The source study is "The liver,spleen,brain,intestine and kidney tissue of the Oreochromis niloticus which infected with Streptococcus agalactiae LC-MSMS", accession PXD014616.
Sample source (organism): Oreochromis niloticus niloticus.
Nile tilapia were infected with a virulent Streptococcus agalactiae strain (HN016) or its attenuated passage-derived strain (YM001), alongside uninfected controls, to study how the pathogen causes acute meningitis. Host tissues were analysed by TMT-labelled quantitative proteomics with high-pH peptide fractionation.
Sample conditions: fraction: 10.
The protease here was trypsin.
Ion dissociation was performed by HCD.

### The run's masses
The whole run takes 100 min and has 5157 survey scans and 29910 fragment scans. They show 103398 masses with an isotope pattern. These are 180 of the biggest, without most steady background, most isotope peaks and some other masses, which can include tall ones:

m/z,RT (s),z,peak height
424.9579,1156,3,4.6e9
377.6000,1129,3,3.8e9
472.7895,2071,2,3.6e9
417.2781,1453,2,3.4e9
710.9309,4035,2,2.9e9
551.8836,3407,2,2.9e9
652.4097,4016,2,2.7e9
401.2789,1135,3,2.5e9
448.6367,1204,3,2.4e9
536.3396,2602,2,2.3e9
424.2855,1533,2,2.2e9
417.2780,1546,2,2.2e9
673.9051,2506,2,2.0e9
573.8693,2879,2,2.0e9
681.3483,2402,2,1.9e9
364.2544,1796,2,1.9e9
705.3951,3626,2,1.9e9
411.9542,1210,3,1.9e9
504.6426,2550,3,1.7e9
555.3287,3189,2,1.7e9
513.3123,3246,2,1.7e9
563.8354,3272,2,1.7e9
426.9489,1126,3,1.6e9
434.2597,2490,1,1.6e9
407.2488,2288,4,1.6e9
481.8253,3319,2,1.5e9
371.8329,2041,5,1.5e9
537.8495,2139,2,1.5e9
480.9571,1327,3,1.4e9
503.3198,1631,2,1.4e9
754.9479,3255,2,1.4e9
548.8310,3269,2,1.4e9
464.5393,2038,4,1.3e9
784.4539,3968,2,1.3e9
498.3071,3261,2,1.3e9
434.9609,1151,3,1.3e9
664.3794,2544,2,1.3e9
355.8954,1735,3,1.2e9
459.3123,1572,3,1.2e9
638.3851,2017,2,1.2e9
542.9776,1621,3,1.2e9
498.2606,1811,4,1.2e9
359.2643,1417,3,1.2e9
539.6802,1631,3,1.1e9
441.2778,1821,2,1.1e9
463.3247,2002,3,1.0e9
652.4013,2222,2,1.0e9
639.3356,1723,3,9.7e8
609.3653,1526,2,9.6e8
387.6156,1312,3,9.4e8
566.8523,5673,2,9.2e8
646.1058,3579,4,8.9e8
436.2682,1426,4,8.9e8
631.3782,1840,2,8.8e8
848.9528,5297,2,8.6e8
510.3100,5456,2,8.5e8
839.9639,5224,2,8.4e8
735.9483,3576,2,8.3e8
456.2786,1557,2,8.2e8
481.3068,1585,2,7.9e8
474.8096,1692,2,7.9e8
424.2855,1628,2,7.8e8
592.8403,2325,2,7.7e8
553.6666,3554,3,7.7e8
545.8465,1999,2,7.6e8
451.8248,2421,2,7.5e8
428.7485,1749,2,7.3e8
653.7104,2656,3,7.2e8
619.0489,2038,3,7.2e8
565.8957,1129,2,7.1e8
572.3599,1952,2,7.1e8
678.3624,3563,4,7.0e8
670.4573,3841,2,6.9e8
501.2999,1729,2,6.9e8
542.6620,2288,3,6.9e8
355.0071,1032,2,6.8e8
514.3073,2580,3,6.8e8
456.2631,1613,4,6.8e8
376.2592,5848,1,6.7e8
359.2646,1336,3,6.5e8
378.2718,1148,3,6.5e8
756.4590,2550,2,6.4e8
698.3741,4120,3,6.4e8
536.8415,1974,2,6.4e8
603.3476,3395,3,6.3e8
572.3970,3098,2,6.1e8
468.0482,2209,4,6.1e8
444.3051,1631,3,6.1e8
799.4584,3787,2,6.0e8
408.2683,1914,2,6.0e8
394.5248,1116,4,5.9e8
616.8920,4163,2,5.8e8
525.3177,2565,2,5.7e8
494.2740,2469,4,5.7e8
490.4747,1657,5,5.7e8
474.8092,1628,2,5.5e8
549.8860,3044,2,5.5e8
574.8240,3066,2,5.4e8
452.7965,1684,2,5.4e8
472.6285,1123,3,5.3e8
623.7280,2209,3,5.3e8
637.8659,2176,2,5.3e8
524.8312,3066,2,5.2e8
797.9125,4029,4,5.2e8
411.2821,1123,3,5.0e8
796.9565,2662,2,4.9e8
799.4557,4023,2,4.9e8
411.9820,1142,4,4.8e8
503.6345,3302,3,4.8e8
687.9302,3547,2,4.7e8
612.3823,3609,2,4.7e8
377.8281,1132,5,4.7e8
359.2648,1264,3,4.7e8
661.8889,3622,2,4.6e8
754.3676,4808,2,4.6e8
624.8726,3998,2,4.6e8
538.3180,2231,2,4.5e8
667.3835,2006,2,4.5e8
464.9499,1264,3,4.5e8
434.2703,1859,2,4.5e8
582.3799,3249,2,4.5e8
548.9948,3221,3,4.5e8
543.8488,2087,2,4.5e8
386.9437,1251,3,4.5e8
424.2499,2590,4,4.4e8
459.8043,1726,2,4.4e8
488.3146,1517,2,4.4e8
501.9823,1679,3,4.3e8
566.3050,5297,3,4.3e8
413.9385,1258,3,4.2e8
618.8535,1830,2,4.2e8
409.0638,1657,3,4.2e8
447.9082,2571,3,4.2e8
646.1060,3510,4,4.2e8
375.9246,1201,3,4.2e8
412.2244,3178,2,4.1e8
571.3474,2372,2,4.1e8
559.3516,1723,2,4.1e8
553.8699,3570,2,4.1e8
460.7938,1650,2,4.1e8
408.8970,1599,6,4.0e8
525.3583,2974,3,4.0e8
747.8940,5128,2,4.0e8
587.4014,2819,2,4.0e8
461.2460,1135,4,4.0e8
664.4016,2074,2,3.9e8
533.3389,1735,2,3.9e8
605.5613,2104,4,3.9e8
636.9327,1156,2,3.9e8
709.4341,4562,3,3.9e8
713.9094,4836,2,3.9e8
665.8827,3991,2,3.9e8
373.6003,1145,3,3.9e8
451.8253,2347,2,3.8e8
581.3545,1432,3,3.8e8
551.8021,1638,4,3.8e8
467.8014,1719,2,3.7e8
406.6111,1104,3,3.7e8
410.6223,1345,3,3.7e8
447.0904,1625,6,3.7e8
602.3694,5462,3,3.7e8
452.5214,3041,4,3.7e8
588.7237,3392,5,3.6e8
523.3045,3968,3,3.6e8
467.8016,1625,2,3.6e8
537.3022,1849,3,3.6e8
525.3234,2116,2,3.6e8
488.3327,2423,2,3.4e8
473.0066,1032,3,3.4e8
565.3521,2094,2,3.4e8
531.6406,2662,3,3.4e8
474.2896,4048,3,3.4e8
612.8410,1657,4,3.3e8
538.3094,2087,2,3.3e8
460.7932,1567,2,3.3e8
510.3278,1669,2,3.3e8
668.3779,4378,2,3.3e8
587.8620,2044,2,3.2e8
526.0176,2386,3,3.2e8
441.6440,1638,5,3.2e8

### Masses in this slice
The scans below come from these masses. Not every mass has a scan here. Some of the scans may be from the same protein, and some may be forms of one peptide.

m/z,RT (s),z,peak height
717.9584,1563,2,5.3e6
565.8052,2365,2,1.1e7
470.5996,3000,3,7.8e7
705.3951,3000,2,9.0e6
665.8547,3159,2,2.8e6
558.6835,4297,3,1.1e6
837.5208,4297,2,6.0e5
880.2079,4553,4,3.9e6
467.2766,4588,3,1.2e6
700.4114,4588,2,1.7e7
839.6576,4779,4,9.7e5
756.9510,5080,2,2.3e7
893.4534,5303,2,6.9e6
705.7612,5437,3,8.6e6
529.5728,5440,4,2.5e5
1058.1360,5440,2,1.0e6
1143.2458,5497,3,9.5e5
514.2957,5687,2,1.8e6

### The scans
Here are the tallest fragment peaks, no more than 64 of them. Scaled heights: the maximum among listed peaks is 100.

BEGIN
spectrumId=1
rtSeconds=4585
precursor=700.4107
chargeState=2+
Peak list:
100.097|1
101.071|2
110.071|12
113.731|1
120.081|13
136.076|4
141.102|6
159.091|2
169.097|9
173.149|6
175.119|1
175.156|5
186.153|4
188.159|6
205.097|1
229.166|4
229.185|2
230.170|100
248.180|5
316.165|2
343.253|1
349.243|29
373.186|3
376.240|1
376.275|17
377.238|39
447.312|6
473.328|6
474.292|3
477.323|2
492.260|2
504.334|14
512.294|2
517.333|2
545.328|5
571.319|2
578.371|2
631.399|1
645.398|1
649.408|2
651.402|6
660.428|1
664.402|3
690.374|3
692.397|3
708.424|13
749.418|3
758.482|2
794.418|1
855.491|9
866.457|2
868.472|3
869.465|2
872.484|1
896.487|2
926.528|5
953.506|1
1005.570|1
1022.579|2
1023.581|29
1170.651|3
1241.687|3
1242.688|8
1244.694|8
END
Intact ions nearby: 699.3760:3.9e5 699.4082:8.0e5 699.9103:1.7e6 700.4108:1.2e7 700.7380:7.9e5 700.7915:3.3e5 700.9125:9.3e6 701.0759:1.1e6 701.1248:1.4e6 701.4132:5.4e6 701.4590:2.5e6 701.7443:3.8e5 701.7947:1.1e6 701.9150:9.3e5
Ion assignments: [(376.275, "y1+ +K[TMT6plex]"), (447.312, "y2+ +A"), (504.334, "y3+ +G"), (651.402, "y4+ +F"), (708.424, "y5+ +G"), (855.491, "y6+ +F"), (926.528, "y7+ +A"), (1023.581, "y8+ +P"), (512.294, "y8++"), (377.238, "b1+ +[TMT6plex]-F"), (474.292, "b2+ +P"), (545.328, "b3+ +A"), (692.397, "b4+ +F"), (749.418, "b5+ +G"), (896.487, "b6+ +F"), (953.506, "b7+ +G"), (349.243, "a1+"), (517.333, "a3+"), (664.402, "a4+"), (141.102, "PA-CO internal"), (169.097, "PA internal"), (205.097, "FG internal"), (316.165, "PAF internal"), (373.186, "PAFG internal"), (120.081, "imm. F"), (230.170, "tag ion")]
Peptide call: [TMT6plex]-FPAFGFGAK[TMT6plex] - very high, 99%

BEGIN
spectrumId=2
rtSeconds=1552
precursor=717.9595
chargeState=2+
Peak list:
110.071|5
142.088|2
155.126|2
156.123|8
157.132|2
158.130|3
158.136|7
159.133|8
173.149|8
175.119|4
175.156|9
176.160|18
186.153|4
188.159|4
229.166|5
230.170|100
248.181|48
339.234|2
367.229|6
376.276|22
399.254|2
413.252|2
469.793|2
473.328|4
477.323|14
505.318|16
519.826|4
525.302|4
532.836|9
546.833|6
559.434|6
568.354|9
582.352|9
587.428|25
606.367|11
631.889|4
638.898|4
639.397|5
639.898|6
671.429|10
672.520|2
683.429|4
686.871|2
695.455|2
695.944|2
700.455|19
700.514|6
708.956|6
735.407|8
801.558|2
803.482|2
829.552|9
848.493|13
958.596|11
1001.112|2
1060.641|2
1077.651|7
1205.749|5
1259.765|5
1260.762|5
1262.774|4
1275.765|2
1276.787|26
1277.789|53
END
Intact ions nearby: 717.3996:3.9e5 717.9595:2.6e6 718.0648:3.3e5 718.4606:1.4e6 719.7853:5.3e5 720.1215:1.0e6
Ion assignments: none
Peptide call: none found

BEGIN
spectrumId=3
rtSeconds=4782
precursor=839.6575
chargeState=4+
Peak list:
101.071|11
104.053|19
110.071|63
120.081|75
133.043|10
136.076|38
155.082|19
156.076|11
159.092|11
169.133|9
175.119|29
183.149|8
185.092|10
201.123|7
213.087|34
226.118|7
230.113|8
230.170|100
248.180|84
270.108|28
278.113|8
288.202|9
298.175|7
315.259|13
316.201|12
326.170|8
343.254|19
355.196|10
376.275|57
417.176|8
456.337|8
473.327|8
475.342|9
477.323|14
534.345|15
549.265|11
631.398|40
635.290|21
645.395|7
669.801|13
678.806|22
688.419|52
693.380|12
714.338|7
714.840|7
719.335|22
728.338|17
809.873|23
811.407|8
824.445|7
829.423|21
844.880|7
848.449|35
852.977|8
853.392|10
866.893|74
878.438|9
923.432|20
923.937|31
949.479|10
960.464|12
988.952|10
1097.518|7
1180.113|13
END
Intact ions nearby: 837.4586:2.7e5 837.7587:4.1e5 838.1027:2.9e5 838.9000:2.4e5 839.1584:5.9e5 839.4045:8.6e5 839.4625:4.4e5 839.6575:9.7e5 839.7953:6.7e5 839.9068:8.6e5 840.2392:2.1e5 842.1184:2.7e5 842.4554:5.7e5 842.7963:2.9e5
Ion assignments: [(376.275, "y1+ +K[TMT6plex]"), (477.323, "y2+ +T"), (534.345, "y3+ +G"), (631.398, "y4+ +P"), (316.201, "y4++"), (688.419, "y5+ +G"), (848.449, "y6+ +C[Carbamidomethyl]"), (343.254, "b1+ +[TMT6plex]-L"), (829.423, "b5+"), (960.464, "b6+ +M"), (1097.518, "b7+ +H"), (549.265, "b7++"), (635.290, "b9++ +GD"), (678.806, "b10++ +S"), (728.338, "b11++ +V"), (809.873, "b12++ +Y"), (866.893, "b13++ +N"), (923.432, "b14++ +I"), (988.952, "b15++ +M"), (669.801, "b10-H2O++"), (719.335, "b11-H2O++"), (315.259, "a1+"), (155.082, "GP internal"), (185.092, "PD-CO internal"), (213.087, "PD internal"), (270.108, "GPD internal"), (278.113, "YN internal"), (326.170, "PDI internal"), (417.176, "FGPD internal"), (101.071, "imm. Q"), (104.053, "imm. M"), (110.071, "imm. H"), (120.081, "imm. F"), (133.043, "imm. C(cam)"), (136.076, "imm. Y"), (230.170, "tag ion"), (923.937, "b14++ 13C")]
Peptide call: [TMT6plex]-LNQEDMHGDSVYNIMFGPDIC[Carbamidomethyl]GPGTK[TMT6plex] at M+2 - very high, 99%

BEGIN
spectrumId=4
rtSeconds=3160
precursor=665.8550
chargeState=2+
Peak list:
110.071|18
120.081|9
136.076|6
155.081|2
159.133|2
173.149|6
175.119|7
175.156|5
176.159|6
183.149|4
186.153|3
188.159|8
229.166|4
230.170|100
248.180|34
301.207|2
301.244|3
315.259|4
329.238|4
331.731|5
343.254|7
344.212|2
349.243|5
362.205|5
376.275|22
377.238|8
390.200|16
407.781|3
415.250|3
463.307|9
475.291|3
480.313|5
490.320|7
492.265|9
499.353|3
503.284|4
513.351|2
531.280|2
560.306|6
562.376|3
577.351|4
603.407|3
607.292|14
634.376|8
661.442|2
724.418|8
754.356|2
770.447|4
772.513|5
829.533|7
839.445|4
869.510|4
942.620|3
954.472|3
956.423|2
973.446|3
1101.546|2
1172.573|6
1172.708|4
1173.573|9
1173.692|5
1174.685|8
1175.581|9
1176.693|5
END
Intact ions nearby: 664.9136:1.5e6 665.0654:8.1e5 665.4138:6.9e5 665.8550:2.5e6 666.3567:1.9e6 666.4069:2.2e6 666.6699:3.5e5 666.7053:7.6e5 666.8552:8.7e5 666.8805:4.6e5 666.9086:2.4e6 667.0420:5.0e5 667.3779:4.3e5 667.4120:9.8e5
Ion assignments: [(376.275, "y1+ +K[TMT6plex]"), (490.320, "y2+ +N"), (577.351, "y3+ +S"), (724.418, "y4+ +F"), (839.445, "y5+ +D"), (954.472, "y6+ +D"), (377.238, "b1+ +[TMT6plex]-F"), (492.265, "b2+ +D"), (607.292, "b3+ +D"), (754.356, "b4+ +F"), (349.243, "a1+"), (120.081, "imm. F"), (230.170, "tag ion")]
Peptide call: [TMT6plex]-FDDFSNK[TMT6plex] - very high, 99%
Likely also present: [TMT6plex]-C[Carbamidomethyl]LGPLVSK[TMT6plex], 2+, precursor 666.41. Ions: y2+ 463.307, b2+ 503.284, b3+ 560.306, y3+ 562.376, b5+ 770.447, y5+ 772.513, y6+ 829.533, b6+ 869.510, y7+ 942.620

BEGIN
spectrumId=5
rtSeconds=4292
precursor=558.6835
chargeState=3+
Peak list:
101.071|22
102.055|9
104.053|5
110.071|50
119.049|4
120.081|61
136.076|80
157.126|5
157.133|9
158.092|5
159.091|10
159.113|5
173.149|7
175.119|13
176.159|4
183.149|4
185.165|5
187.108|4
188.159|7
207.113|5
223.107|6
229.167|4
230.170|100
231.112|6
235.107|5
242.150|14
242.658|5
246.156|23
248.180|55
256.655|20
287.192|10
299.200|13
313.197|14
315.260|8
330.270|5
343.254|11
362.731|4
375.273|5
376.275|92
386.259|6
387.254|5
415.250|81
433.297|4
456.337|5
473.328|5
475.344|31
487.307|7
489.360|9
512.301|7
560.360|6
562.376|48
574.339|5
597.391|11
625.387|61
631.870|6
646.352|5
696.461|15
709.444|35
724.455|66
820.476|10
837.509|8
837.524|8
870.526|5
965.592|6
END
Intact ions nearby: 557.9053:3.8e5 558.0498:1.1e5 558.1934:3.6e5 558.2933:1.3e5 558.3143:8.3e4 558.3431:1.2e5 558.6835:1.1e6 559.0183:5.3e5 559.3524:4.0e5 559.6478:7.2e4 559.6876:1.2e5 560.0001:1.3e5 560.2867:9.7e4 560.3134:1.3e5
Ion assignments: [(376.275, "y1+ +K[TMT6plex]"), (475.344, "y2+ +V"), (562.376, "y3+ +S"), (709.444, "y4+ +F"), (837.509, "y5+ +Q"), (287.192, "b1+ +[TMT6plex]-G"), (415.250, "b2+ +Q"), (512.301, "b3+ +P"), (625.387, "b4+ +L"), (724.455, "b5+ +V"), (965.592, "b7+ +IQ"), (820.476, "y5-NH3+"), (387.254, "a2+"), (597.391, "a4+"), (696.461, "a5+"), (837.524, "precursor++"), (159.113, "SV-CO internal"), (187.108, "SV internal"), (207.113, "FS-CO internal"), (235.107, "FS internal"), (242.150, "IQ internal"), (101.071, "imm. Q"), (120.081, "imm. F"), (230.170, "tag ion")]
Peptide call: [TMT6plex]-GQPLVIQFSVK[TMT6plex] - very high, 99%

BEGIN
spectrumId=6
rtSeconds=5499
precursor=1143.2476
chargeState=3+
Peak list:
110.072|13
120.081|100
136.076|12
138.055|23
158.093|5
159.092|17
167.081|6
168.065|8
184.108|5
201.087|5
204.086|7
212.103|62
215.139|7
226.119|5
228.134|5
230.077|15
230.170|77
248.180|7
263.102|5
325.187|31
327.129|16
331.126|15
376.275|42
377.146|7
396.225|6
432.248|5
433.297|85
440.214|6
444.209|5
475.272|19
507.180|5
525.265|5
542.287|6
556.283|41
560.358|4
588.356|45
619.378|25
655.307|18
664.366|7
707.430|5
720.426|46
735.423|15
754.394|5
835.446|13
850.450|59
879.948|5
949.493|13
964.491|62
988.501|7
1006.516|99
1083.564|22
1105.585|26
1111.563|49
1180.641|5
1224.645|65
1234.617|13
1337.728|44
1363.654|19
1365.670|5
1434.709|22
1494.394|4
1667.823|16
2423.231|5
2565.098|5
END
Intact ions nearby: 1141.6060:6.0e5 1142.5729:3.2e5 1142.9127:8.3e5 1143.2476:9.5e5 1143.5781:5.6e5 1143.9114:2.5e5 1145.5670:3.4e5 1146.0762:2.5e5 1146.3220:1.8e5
Ion assignments: [(376.275, "y1+ +K[TMT6plex]"), (433.297, "y2+ +G"), (619.378, "y3+ +W"), (720.426, "y4+ +T"), (835.446, "y5+ +D"), (949.493, "y6+ +N"), (1006.516, "y7+ +G"), (1105.585, "y8+ +V"), (1234.617, "y9+ +E"), (1363.654, "y10+ +E"), (1434.709, "y11+ +A"), (879.948, "y14++ +PNL"), (475.272, "b3+ +[TMT6plex]-SGT"), (588.356, "b4+ +I"), (735.423, "b5+ +F"), (850.450, "b6+ +D"), (964.491, "b7+ +N"), (1111.563, "b8+ +F"), (1224.645, "b9+ +L"), (1337.728, "b10+ +I"), (988.501, "y7-H2O+"), (560.358, "a4+"), (707.430, "a5+"), (1083.564, "a8+"), (184.108, "PN-CO internal"), (201.087, "AE internal"), (212.103, "PN internal"), (215.139, "TI internal"), (228.134, "NL internal"), (230.077, "DN internal"), (263.102, "FD internal"), (325.187, "PNL internal"), (327.129, "NDP internal"), (331.126, "TND internal"), (377.146, "FDN internal"), (396.225, "PNLA internal"), (440.214, "DPNL internal"), (444.209, "ITND internal"), (525.265, "PNLAE internal"), (120.081, "imm. F"), (159.092, "imm. W"), (230.170, "tag ion")]
Peptide call: [TMT6plex]-SGTIFDNFLITNDPNLAEEVGNDTWGK[TMT6plex] at M+2 - very high, 98%

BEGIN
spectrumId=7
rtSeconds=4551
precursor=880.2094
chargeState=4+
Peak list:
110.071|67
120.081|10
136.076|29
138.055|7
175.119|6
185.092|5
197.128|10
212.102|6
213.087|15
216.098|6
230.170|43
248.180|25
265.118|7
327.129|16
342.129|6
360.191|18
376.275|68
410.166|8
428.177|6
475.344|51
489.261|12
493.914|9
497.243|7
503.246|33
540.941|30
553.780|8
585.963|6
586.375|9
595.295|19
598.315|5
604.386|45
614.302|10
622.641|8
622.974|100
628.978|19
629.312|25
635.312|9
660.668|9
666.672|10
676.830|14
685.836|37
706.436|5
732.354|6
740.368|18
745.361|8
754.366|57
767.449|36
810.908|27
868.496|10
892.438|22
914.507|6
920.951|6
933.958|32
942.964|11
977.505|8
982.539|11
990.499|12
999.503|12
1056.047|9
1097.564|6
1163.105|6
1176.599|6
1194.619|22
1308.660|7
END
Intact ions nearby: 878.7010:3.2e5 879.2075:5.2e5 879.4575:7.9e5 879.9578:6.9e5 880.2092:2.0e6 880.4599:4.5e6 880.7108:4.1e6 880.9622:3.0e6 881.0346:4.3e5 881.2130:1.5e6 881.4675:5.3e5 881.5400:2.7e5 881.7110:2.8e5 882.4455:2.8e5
Ion assignments: [(376.275, "y1+ +K[TMT6plex]"), (475.344, "y2+ +V"), (604.386, "y3+ +E"), (767.449, "y4+ +Y"), (868.496, "y5+ +T"), (982.539, "y6+ +N"), (1097.564, "y7+ +D"), (1194.619, "y8+ +P"), (1308.660, "y9+ +N"), (977.505, "b4+"), (489.261, "b4++"), (553.780, "b5++ +E"), (635.312, "b6++ +Y"), (685.836, "b7++ +T"), (754.366, "b8++ +H"), (503.246, "b8+++"), (810.908, "b9++ +L"), (540.941, "b9+++"), (892.438, "b10++ +Y"), (595.295, "b10+++"), (942.964, "b11++ +T"), (628.978, "b11+++"), (999.503, "b12++ +L"), (666.672, "b12+++"), (1056.047, "b13++ +I"), (586.375, "y3-H2O+"), (1176.599, "y8-H2O+"), (676.830, "b7-H2O++"), (745.361, "b8-H2O++"), (933.958, "b11-H2O++"), (990.499, "b12-H2O++"), (185.092, "PD-CO internal"), (212.102, "NP internal"), (213.087, "PD internal"), (216.098, "NT internal"), (265.118, "YT internal"), (327.129, "NPD internal"), (428.177, "PDNT internal"), (110.071, "imm. H"), (136.076, "imm. Y"), (230.170, "tag ion"), (629.312, "b11+++ 13C")]
Peptide call: [TMT6plex]-C[Carbamidomethyl]K[TMT6plex]DDEYTHLYTLIVNPDNTYEVK[TMT6plex] - very high, 99%

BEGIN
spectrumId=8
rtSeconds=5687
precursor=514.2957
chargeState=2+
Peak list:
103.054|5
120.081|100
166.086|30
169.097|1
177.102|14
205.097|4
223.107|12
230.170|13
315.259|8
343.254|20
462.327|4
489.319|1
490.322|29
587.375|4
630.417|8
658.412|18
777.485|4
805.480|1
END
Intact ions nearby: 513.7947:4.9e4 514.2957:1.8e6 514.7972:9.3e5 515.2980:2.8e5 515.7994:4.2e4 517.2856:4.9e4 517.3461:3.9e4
Ion assignments: [(166.086, "y1+ +F"), (223.107, "y2+ +G"), (343.254, "b1+ +[TMT6plex]-L"), (490.322, "b2+ +F"), (587.375, "b3+ +P"), (658.412, "b4+ +A"), (805.480, "b5+ +F"), (205.097, "y2-H2O+"), (315.259, "a1+"), (462.327, "a2+"), (630.417, "a4+"), (777.485, "a5+"), (169.097, "PA internal"), (120.081, "imm. F"), (230.170, "tag ion")]
Peptide call: [TMT6plex]-LFPAFGF - very high, 99%

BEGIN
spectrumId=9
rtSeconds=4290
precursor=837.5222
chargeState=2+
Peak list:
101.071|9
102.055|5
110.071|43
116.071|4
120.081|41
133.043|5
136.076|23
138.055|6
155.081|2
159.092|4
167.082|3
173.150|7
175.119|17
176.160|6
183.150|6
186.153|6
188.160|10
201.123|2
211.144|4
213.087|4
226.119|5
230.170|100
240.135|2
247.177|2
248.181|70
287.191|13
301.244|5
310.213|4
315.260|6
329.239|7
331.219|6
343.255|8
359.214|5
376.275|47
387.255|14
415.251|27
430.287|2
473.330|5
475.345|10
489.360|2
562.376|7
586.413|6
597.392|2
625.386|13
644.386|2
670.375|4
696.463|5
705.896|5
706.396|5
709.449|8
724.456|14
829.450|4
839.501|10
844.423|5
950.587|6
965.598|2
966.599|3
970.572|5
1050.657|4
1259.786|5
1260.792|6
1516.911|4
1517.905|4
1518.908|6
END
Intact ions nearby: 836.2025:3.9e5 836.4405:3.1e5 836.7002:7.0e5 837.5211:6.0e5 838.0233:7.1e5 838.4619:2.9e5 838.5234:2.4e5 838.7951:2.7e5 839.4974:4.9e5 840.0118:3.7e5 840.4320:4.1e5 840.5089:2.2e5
Same neutral mass as scan 5, in a different charge state and at about the same time. Recurring here: that scan's b2+, b4+, b5+, b7+, y1+, y2+, y3+ and y4+.
Ion assignments: [(376.275, "y1+ +K[TMT6plex]"), (475.345, "y2+ +V"), (562.376, "y3+ +S"), (709.449, "y4+ +F"), (950.587, "y6+ +IQ"), (1259.786, "y9+ +PLV"), (287.191, "b1+ +[TMT6plex]-G"), (415.251, "b2+ +Q"), (625.386, "b4+ +PL"), (724.456, "b5+ +V"), (965.598, "b7+ +IQ"), (387.255, "a2+"), (597.392, "a4+"), (696.463, "a5+"), (310.213, "PLV internal"), (101.071, "imm. Q"), (120.081, "imm. F"), (230.170, "tag ion"), (966.599, "b7+ 13C"), (1260.792, "y9+ 13C")]
Peptide call: [TMT6plex]-GQPLVIQFSVK[TMT6plex] - very high, 99%

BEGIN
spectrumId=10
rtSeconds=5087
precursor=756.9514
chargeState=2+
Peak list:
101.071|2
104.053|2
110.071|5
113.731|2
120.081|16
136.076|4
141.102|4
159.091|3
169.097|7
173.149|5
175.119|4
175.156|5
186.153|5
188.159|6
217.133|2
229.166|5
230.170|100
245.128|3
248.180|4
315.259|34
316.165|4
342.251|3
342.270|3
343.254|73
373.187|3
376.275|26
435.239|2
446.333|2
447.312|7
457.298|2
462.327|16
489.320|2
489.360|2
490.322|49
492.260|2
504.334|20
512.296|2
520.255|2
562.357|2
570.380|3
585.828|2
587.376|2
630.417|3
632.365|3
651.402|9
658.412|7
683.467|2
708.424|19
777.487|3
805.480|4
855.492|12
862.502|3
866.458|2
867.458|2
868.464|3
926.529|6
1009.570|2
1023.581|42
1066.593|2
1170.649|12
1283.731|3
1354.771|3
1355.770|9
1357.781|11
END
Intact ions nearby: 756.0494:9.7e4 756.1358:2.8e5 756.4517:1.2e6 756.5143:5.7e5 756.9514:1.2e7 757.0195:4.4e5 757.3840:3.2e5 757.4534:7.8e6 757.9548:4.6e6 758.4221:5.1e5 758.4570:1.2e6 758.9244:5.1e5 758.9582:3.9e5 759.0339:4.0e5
Relative to scan 1, this peptide measures about 113.08 Da heavier. Recurring here: that scan's y2+, y3+, y4+, y5+, y6+, y7+, y8+ and y8++. Moved by the same mass: that scan's b1+ to 490.322 (b2+ here), b2+ to 587.376 (b3+ here), b3+ to 658.412 (b4+ here), b4+ to 805.480 (b5+ here), b5+ to 862.502 (b6+ here).
Ion assignments: [(376.275, "y1+ +K[TMT6plex]"), (447.312, "y2+ +A"), (504.334, "y3+ +G"), (651.402, "y4+ +F"), (708.424, "y5+ +G"), (855.492, "y6+ +F"), (926.529, "y7+ +A"), (1023.581, "y8+ +P"), (512.296, "y8++"), (1170.649, "y9+ +F"), (585.828, "y9++"), (343.254, "b1+ +[TMT6plex]-L"), (490.322, "b2+ +F"), (587.376, "b3+ +P"), (658.412, "b4+ +A"), (805.480, "b5+ +F"), (862.502, "b6+ +G"), (1009.570, "b7+ +F"), (1066.593, "b8+ +G"), (315.259, "a1+"), (462.327, "a2+"), (630.417, "a4+"), (777.487, "a5+"), (141.102, "PA-CO internal"), (169.097, "PA internal"), (217.133, "FP-CO internal"), (245.128, "FP internal"), (316.165, "FPA internal"), (373.187, "PAFG internal"), (520.255, "PAFGF internal"), (120.081, "imm. F"), (230.170, "tag ion")]
Peptide call: [TMT6plex]-LFPAFGFGAK[TMT6plex] - very high, 99%

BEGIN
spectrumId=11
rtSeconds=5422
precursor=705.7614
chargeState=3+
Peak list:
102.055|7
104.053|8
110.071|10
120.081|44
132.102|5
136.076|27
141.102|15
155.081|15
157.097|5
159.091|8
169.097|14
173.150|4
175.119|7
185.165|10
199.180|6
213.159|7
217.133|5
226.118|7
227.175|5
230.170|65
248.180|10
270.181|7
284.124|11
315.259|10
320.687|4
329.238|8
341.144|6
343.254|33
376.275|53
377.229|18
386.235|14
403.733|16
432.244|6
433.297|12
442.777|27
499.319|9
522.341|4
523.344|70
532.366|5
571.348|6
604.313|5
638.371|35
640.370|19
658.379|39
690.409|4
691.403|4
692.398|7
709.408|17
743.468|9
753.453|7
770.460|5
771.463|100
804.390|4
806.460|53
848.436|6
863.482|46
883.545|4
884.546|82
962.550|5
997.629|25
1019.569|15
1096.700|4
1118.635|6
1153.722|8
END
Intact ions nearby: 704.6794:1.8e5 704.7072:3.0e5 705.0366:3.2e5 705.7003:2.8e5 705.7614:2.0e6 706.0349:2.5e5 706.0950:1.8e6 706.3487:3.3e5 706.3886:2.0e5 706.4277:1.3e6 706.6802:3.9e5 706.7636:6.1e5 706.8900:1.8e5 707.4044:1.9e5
Ion assignments: [(376.275, "y1+ +K[TMT6plex]"), (523.344, "y2+ +F"), (638.371, "y3+ +D"), (709.408, "y4+ +A"), (806.460, "y5+ +P"), (403.733, "y5++"), (863.482, "y6+ +G"), (432.244, "y6++"), (962.550, "y7+ +V"), (1019.569, "y8+ +G"), (1118.635, "y9+ +V"), (343.254, "b1+ +[TMT6plex]-L"), (571.348, "b3+ +PM"), (658.379, "b4+ +S"), (771.463, "b5+ +I"), (884.546, "b6+ +I"), (997.629, "b7+ +I"), (1096.700, "b8+ +V"), (1153.722, "b9+ +G"), (691.403, "y4-H2O+"), (640.370, "b4-H2O+"), (753.453, "b5-H2O+"), (315.259, "a1+"), (743.468, "a5+"), (141.102, "PA-CO internal"), (155.081, "GP internal"), (157.097, "VG internal"), (169.097, "PA internal"), (185.165, "IV-CO internal"), (199.180, "II-CO internal"), (213.159, "IV internal"), (226.118, "GPA internal"), (227.175, "II internal"), (270.181, "IVG internal"), (284.124, "PAD internal"), (341.144, "GPAD internal"), (104.053, "imm. M"), (120.081, "imm. F"), (230.170, "tag ion")]
Peptide call: [TMT6plex]-LPMSIIIVGVGPADFK[TMT6plex] - very high, 99%

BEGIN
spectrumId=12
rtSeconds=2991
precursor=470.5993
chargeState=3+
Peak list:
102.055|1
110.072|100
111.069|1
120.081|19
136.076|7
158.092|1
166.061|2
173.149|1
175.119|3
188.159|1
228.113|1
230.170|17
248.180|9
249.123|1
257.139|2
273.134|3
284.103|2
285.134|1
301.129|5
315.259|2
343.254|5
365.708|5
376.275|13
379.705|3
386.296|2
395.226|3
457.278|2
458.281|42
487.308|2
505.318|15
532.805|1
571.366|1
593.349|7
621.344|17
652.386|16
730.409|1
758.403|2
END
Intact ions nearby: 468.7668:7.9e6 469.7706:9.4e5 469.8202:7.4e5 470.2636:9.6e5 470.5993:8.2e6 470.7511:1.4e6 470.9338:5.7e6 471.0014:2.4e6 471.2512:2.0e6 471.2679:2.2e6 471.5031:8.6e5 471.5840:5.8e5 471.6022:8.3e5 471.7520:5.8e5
Ion assignments: [(376.275, "y1+ +K[TMT6plex]"), (505.318, "y2+ +E"), (652.386, "y3+ +F"), (395.226, "y4++ +H"), (343.254, "b1+ +[TMT6plex]-L"), (458.281, "b2+ +D"), (621.344, "b3+ +Y"), (758.403, "b4+ +H"), (379.705, "b4++"), (487.308, "y2-H2O+"), (315.259, "a1+"), (593.349, "a3+"), (730.409, "a4+"), (257.139, "HF-CO internal"), (273.134, "YH-CO internal"), (285.134, "HF internal"), (301.129, "YH internal"), (102.055, "imm. E"), (110.072, "imm. H"), (120.081, "imm. F"), (136.076, "imm. Y"), (230.170, "tag ion")]
Peptide call: [TMT6plex]-LDYHFEK[TMT6plex] - very high, 99%

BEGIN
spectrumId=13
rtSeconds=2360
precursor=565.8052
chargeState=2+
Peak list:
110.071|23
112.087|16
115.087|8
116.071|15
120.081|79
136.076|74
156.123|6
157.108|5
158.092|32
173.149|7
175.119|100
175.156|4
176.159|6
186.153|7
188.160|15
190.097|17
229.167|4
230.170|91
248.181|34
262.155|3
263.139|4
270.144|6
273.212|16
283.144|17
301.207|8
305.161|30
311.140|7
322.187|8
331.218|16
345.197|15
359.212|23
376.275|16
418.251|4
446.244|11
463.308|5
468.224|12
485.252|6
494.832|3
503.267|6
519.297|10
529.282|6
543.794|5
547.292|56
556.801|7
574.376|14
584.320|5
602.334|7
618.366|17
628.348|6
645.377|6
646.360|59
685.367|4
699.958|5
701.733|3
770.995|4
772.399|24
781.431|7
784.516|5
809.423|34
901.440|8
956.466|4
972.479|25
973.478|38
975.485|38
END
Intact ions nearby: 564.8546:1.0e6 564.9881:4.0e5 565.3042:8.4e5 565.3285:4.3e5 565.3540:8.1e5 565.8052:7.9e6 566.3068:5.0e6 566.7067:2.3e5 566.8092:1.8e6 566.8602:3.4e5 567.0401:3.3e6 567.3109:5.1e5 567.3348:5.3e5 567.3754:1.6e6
Ion assignments: [(175.119, "y1+ +R"), (322.187, "y2+ +F"), (485.252, "y3+ +Y"), (584.320, "y4+ +V"), (685.367, "y5+ +T"), (772.399, "y6+ +S"), (359.212, "b1+ +[TMT6plex]-E"), (446.244, "b2+ +S"), (547.292, "b3+ +T"), (646.360, "b4+ +V"), (809.423, "b5+ +Y"), (157.108, "y1-H2O+"), (158.092, "y1-NH3+"), (305.161, "y2-NH3+"), (468.224, "y3-NH3+"), (529.282, "b3-H2O+"), (628.348, "b4-H2O+"), (331.218, "a1+"), (418.251, "a2+"), (519.297, "a3+"), (618.366, "a4+"), (781.431, "a5+"), (556.801, "precursor-H2O++"), (263.139, "VY internal"), (283.144, "YF-CO internal"), (311.140, "YF internal"), (112.087, "imm. R-NH3"), (120.081, "imm. F"), (136.076, "imm. Y"), (230.170, "tag ion")]
Peptide call: [TMT6plex]-ESTVYFR - very high, 99%

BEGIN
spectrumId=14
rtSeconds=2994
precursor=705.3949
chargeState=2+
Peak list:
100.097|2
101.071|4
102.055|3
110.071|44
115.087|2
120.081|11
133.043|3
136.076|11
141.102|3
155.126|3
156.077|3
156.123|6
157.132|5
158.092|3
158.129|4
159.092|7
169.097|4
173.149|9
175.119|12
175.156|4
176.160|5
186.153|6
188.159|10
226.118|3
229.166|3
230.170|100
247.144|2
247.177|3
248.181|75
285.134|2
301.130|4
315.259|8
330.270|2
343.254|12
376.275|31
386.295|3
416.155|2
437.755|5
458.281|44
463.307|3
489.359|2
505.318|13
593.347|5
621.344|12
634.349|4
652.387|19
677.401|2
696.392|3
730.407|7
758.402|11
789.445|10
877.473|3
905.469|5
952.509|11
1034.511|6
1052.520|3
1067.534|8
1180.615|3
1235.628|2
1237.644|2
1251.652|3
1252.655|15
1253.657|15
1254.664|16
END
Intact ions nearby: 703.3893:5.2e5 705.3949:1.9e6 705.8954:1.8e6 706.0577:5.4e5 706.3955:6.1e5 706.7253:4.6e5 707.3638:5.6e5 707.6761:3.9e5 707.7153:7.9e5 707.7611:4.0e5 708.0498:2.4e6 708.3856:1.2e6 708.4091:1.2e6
Same neutral mass as scan 12, in a different charge state and at about the same time. Recurring here: scan 12's b1+, b2+, b3+, b4+, y1+, y2+ and y3+.
Ion assignments: [(376.275, "y1+ +K[TMT6plex]"), (505.318, "y2+ +E"), (652.387, "y3+ +F"), (789.445, "y4+ +H"), (952.509, "y5+ +Y"), (1067.534, "y6+ +D"), (343.254, "b1+ +[TMT6plex]-L"), (458.281, "b2+ +D"), (621.344, "b3+ +Y"), (758.402, "b4+ +H"), (905.469, "b5+ +F"), (1034.511, "b6+ +E"), (315.259, "a1+"), (593.347, "a3+"), (730.407, "a4+"), (877.473, "a5+"), (696.392, "precursor-H2O++"), (285.134, "HF internal"), (301.130, "YH internal"), (416.155, "DYH internal"), (102.055, "imm. E"), (110.071, "imm. H"), (120.081, "imm. F"), (136.076, "imm. Y"), (230.170, "tag ion")]
Peptide call: [TMT6plex]-LDYHFEK[TMT6plex] - very high, 99%

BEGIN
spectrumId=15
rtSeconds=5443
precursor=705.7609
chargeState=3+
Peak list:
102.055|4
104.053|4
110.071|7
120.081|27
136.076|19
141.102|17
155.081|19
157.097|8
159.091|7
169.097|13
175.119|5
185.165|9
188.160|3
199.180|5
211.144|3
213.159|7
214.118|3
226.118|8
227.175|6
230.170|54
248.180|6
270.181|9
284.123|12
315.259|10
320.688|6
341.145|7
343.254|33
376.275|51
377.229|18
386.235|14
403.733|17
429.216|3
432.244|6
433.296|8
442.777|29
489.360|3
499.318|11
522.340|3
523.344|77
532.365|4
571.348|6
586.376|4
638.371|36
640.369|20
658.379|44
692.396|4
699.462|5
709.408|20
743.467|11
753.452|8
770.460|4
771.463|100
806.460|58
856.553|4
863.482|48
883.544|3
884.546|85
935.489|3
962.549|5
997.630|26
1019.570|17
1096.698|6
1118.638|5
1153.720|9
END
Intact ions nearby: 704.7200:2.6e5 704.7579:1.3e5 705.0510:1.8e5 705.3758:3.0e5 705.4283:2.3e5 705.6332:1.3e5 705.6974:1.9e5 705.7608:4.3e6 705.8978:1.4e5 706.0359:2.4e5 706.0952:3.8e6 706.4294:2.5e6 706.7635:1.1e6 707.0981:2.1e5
Same precursor as scan 11 and at about the same time. The peaks in common include that scan's y4+, y5+, y5++, y6+, y6++, y7+, y8+ and y9+.
Ion assignments: [(376.275, "y1+ +K[TMT6plex]"), (523.344, "y2+ +F"), (638.371, "y3+ +D"), (709.408, "y4+ +A"), (806.460, "y5+ +P"), (403.733, "y5++"), (863.482, "y6+ +G"), (432.244, "y6++"), (962.549, "y7+ +V"), (1019.570, "y8+ +G"), (1118.638, "y9+ +V"), (343.254, "b1+ +[TMT6plex]-L"), (571.348, "b3+ +PM"), (658.379, "b4+ +S"), (771.463, "b5+ +I"), (884.546, "b6+ +I"), (997.630, "b7+ +I"), (1096.698, "b8+ +V"), (1153.720, "b9+ +G"), (640.369, "b4-H2O+"), (753.452, "b5-H2O+"), (315.259, "a1+"), (743.467, "a5+"), (856.553, "a6+"), (141.102, "PA-CO internal"), (155.081, "GP internal"), (157.097, "VG internal"), (169.097, "PA internal"), (185.165, "IV-CO internal"), (199.180, "II-CO internal"), (213.159, "IV internal"), (214.118, "GVG internal"), (226.118, "GPA internal"), (227.175, "II internal"), (270.181, "IVG internal"), (284.123, "PAD internal"), (341.145, "GPAD internal"), (429.216, "PMSI internal"), (104.053, "imm. M"), (120.081, "imm. F"), (230.170, "tag ion")]
Peptide call: [TMT6plex]-LPMSIIIVGVGPADFK[TMT6plex] - very high, 99%

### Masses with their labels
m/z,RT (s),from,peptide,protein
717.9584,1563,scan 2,unassigned,-
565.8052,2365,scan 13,[TMT6plex]-ESTVYFR,CALR
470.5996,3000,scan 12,[TMT6plex]-LDYHFEK[TMT6plex],CPNE1
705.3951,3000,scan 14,[TMT6plex]-LDYHFEK[TMT6plex],CPNE1
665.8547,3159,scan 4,[TMT6plex]-FDDFSNK[TMT6plex],CALR
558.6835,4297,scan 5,[TMT6plex]-GQPLVIQFSVK[TMT6plex],CALR
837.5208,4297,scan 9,[TMT6plex]-GQPLVIQFSVK[TMT6plex],CALR
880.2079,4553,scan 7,[TMT6plex]-C[Carbamidomethyl]K[TMT6plex]DDEYTHLYTLIVNPDNTYEVK[TMT6plex],CALR
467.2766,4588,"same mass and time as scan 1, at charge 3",[TMT6plex]-FPAFGFGAK[TMT6plex],CPNE1
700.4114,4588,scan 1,[TMT6plex]-FPAFGFGAK[TMT6plex],CPNE1
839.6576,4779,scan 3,[TMT6plex]-LNQEDMHGDSVYNIMFGPDIC[Carbamidomethyl]GPGTK[TMT6plex] at M+2,CALR
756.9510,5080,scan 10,[TMT6plex]-LFPAFGFGAK[TMT6plex],CPNE1
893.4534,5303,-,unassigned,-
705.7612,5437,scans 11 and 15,[TMT6plex]-LPMSIIIVGVGPADFK[TMT6plex],CPNE1
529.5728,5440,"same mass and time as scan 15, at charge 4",[TMT6plex]-LPMSIIIVGVGPADFK[TMT6plex],CPNE1
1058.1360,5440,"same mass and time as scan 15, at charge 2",[TMT6plex]-LPMSIIIVGVGPADFK[TMT6plex],CPNE1
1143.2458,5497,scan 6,[TMT6plex]-SGTIFDNFLITNDPNLAEEVGNDTWGK[TMT6plex] at M+2,CALR
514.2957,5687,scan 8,[TMT6plex]-LFPAFGF,CPNE1

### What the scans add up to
- Scans 1, 8, 10, 11, 12, 14 and 15: 5 peptides of Copine-3 (CPNE1, A0A669BJ73). These scans cover residues 76-82, 352-361 and 459-474 of its 547 residues.
- Scans 3, 4, 5, 6, 7, 9 and 13: 6 peptides of Calreticulin (CALR, I3J0U7). These scans cover residues 22-28, 85-102, 121-146, 167-189 and 327-353 of its 430 residues.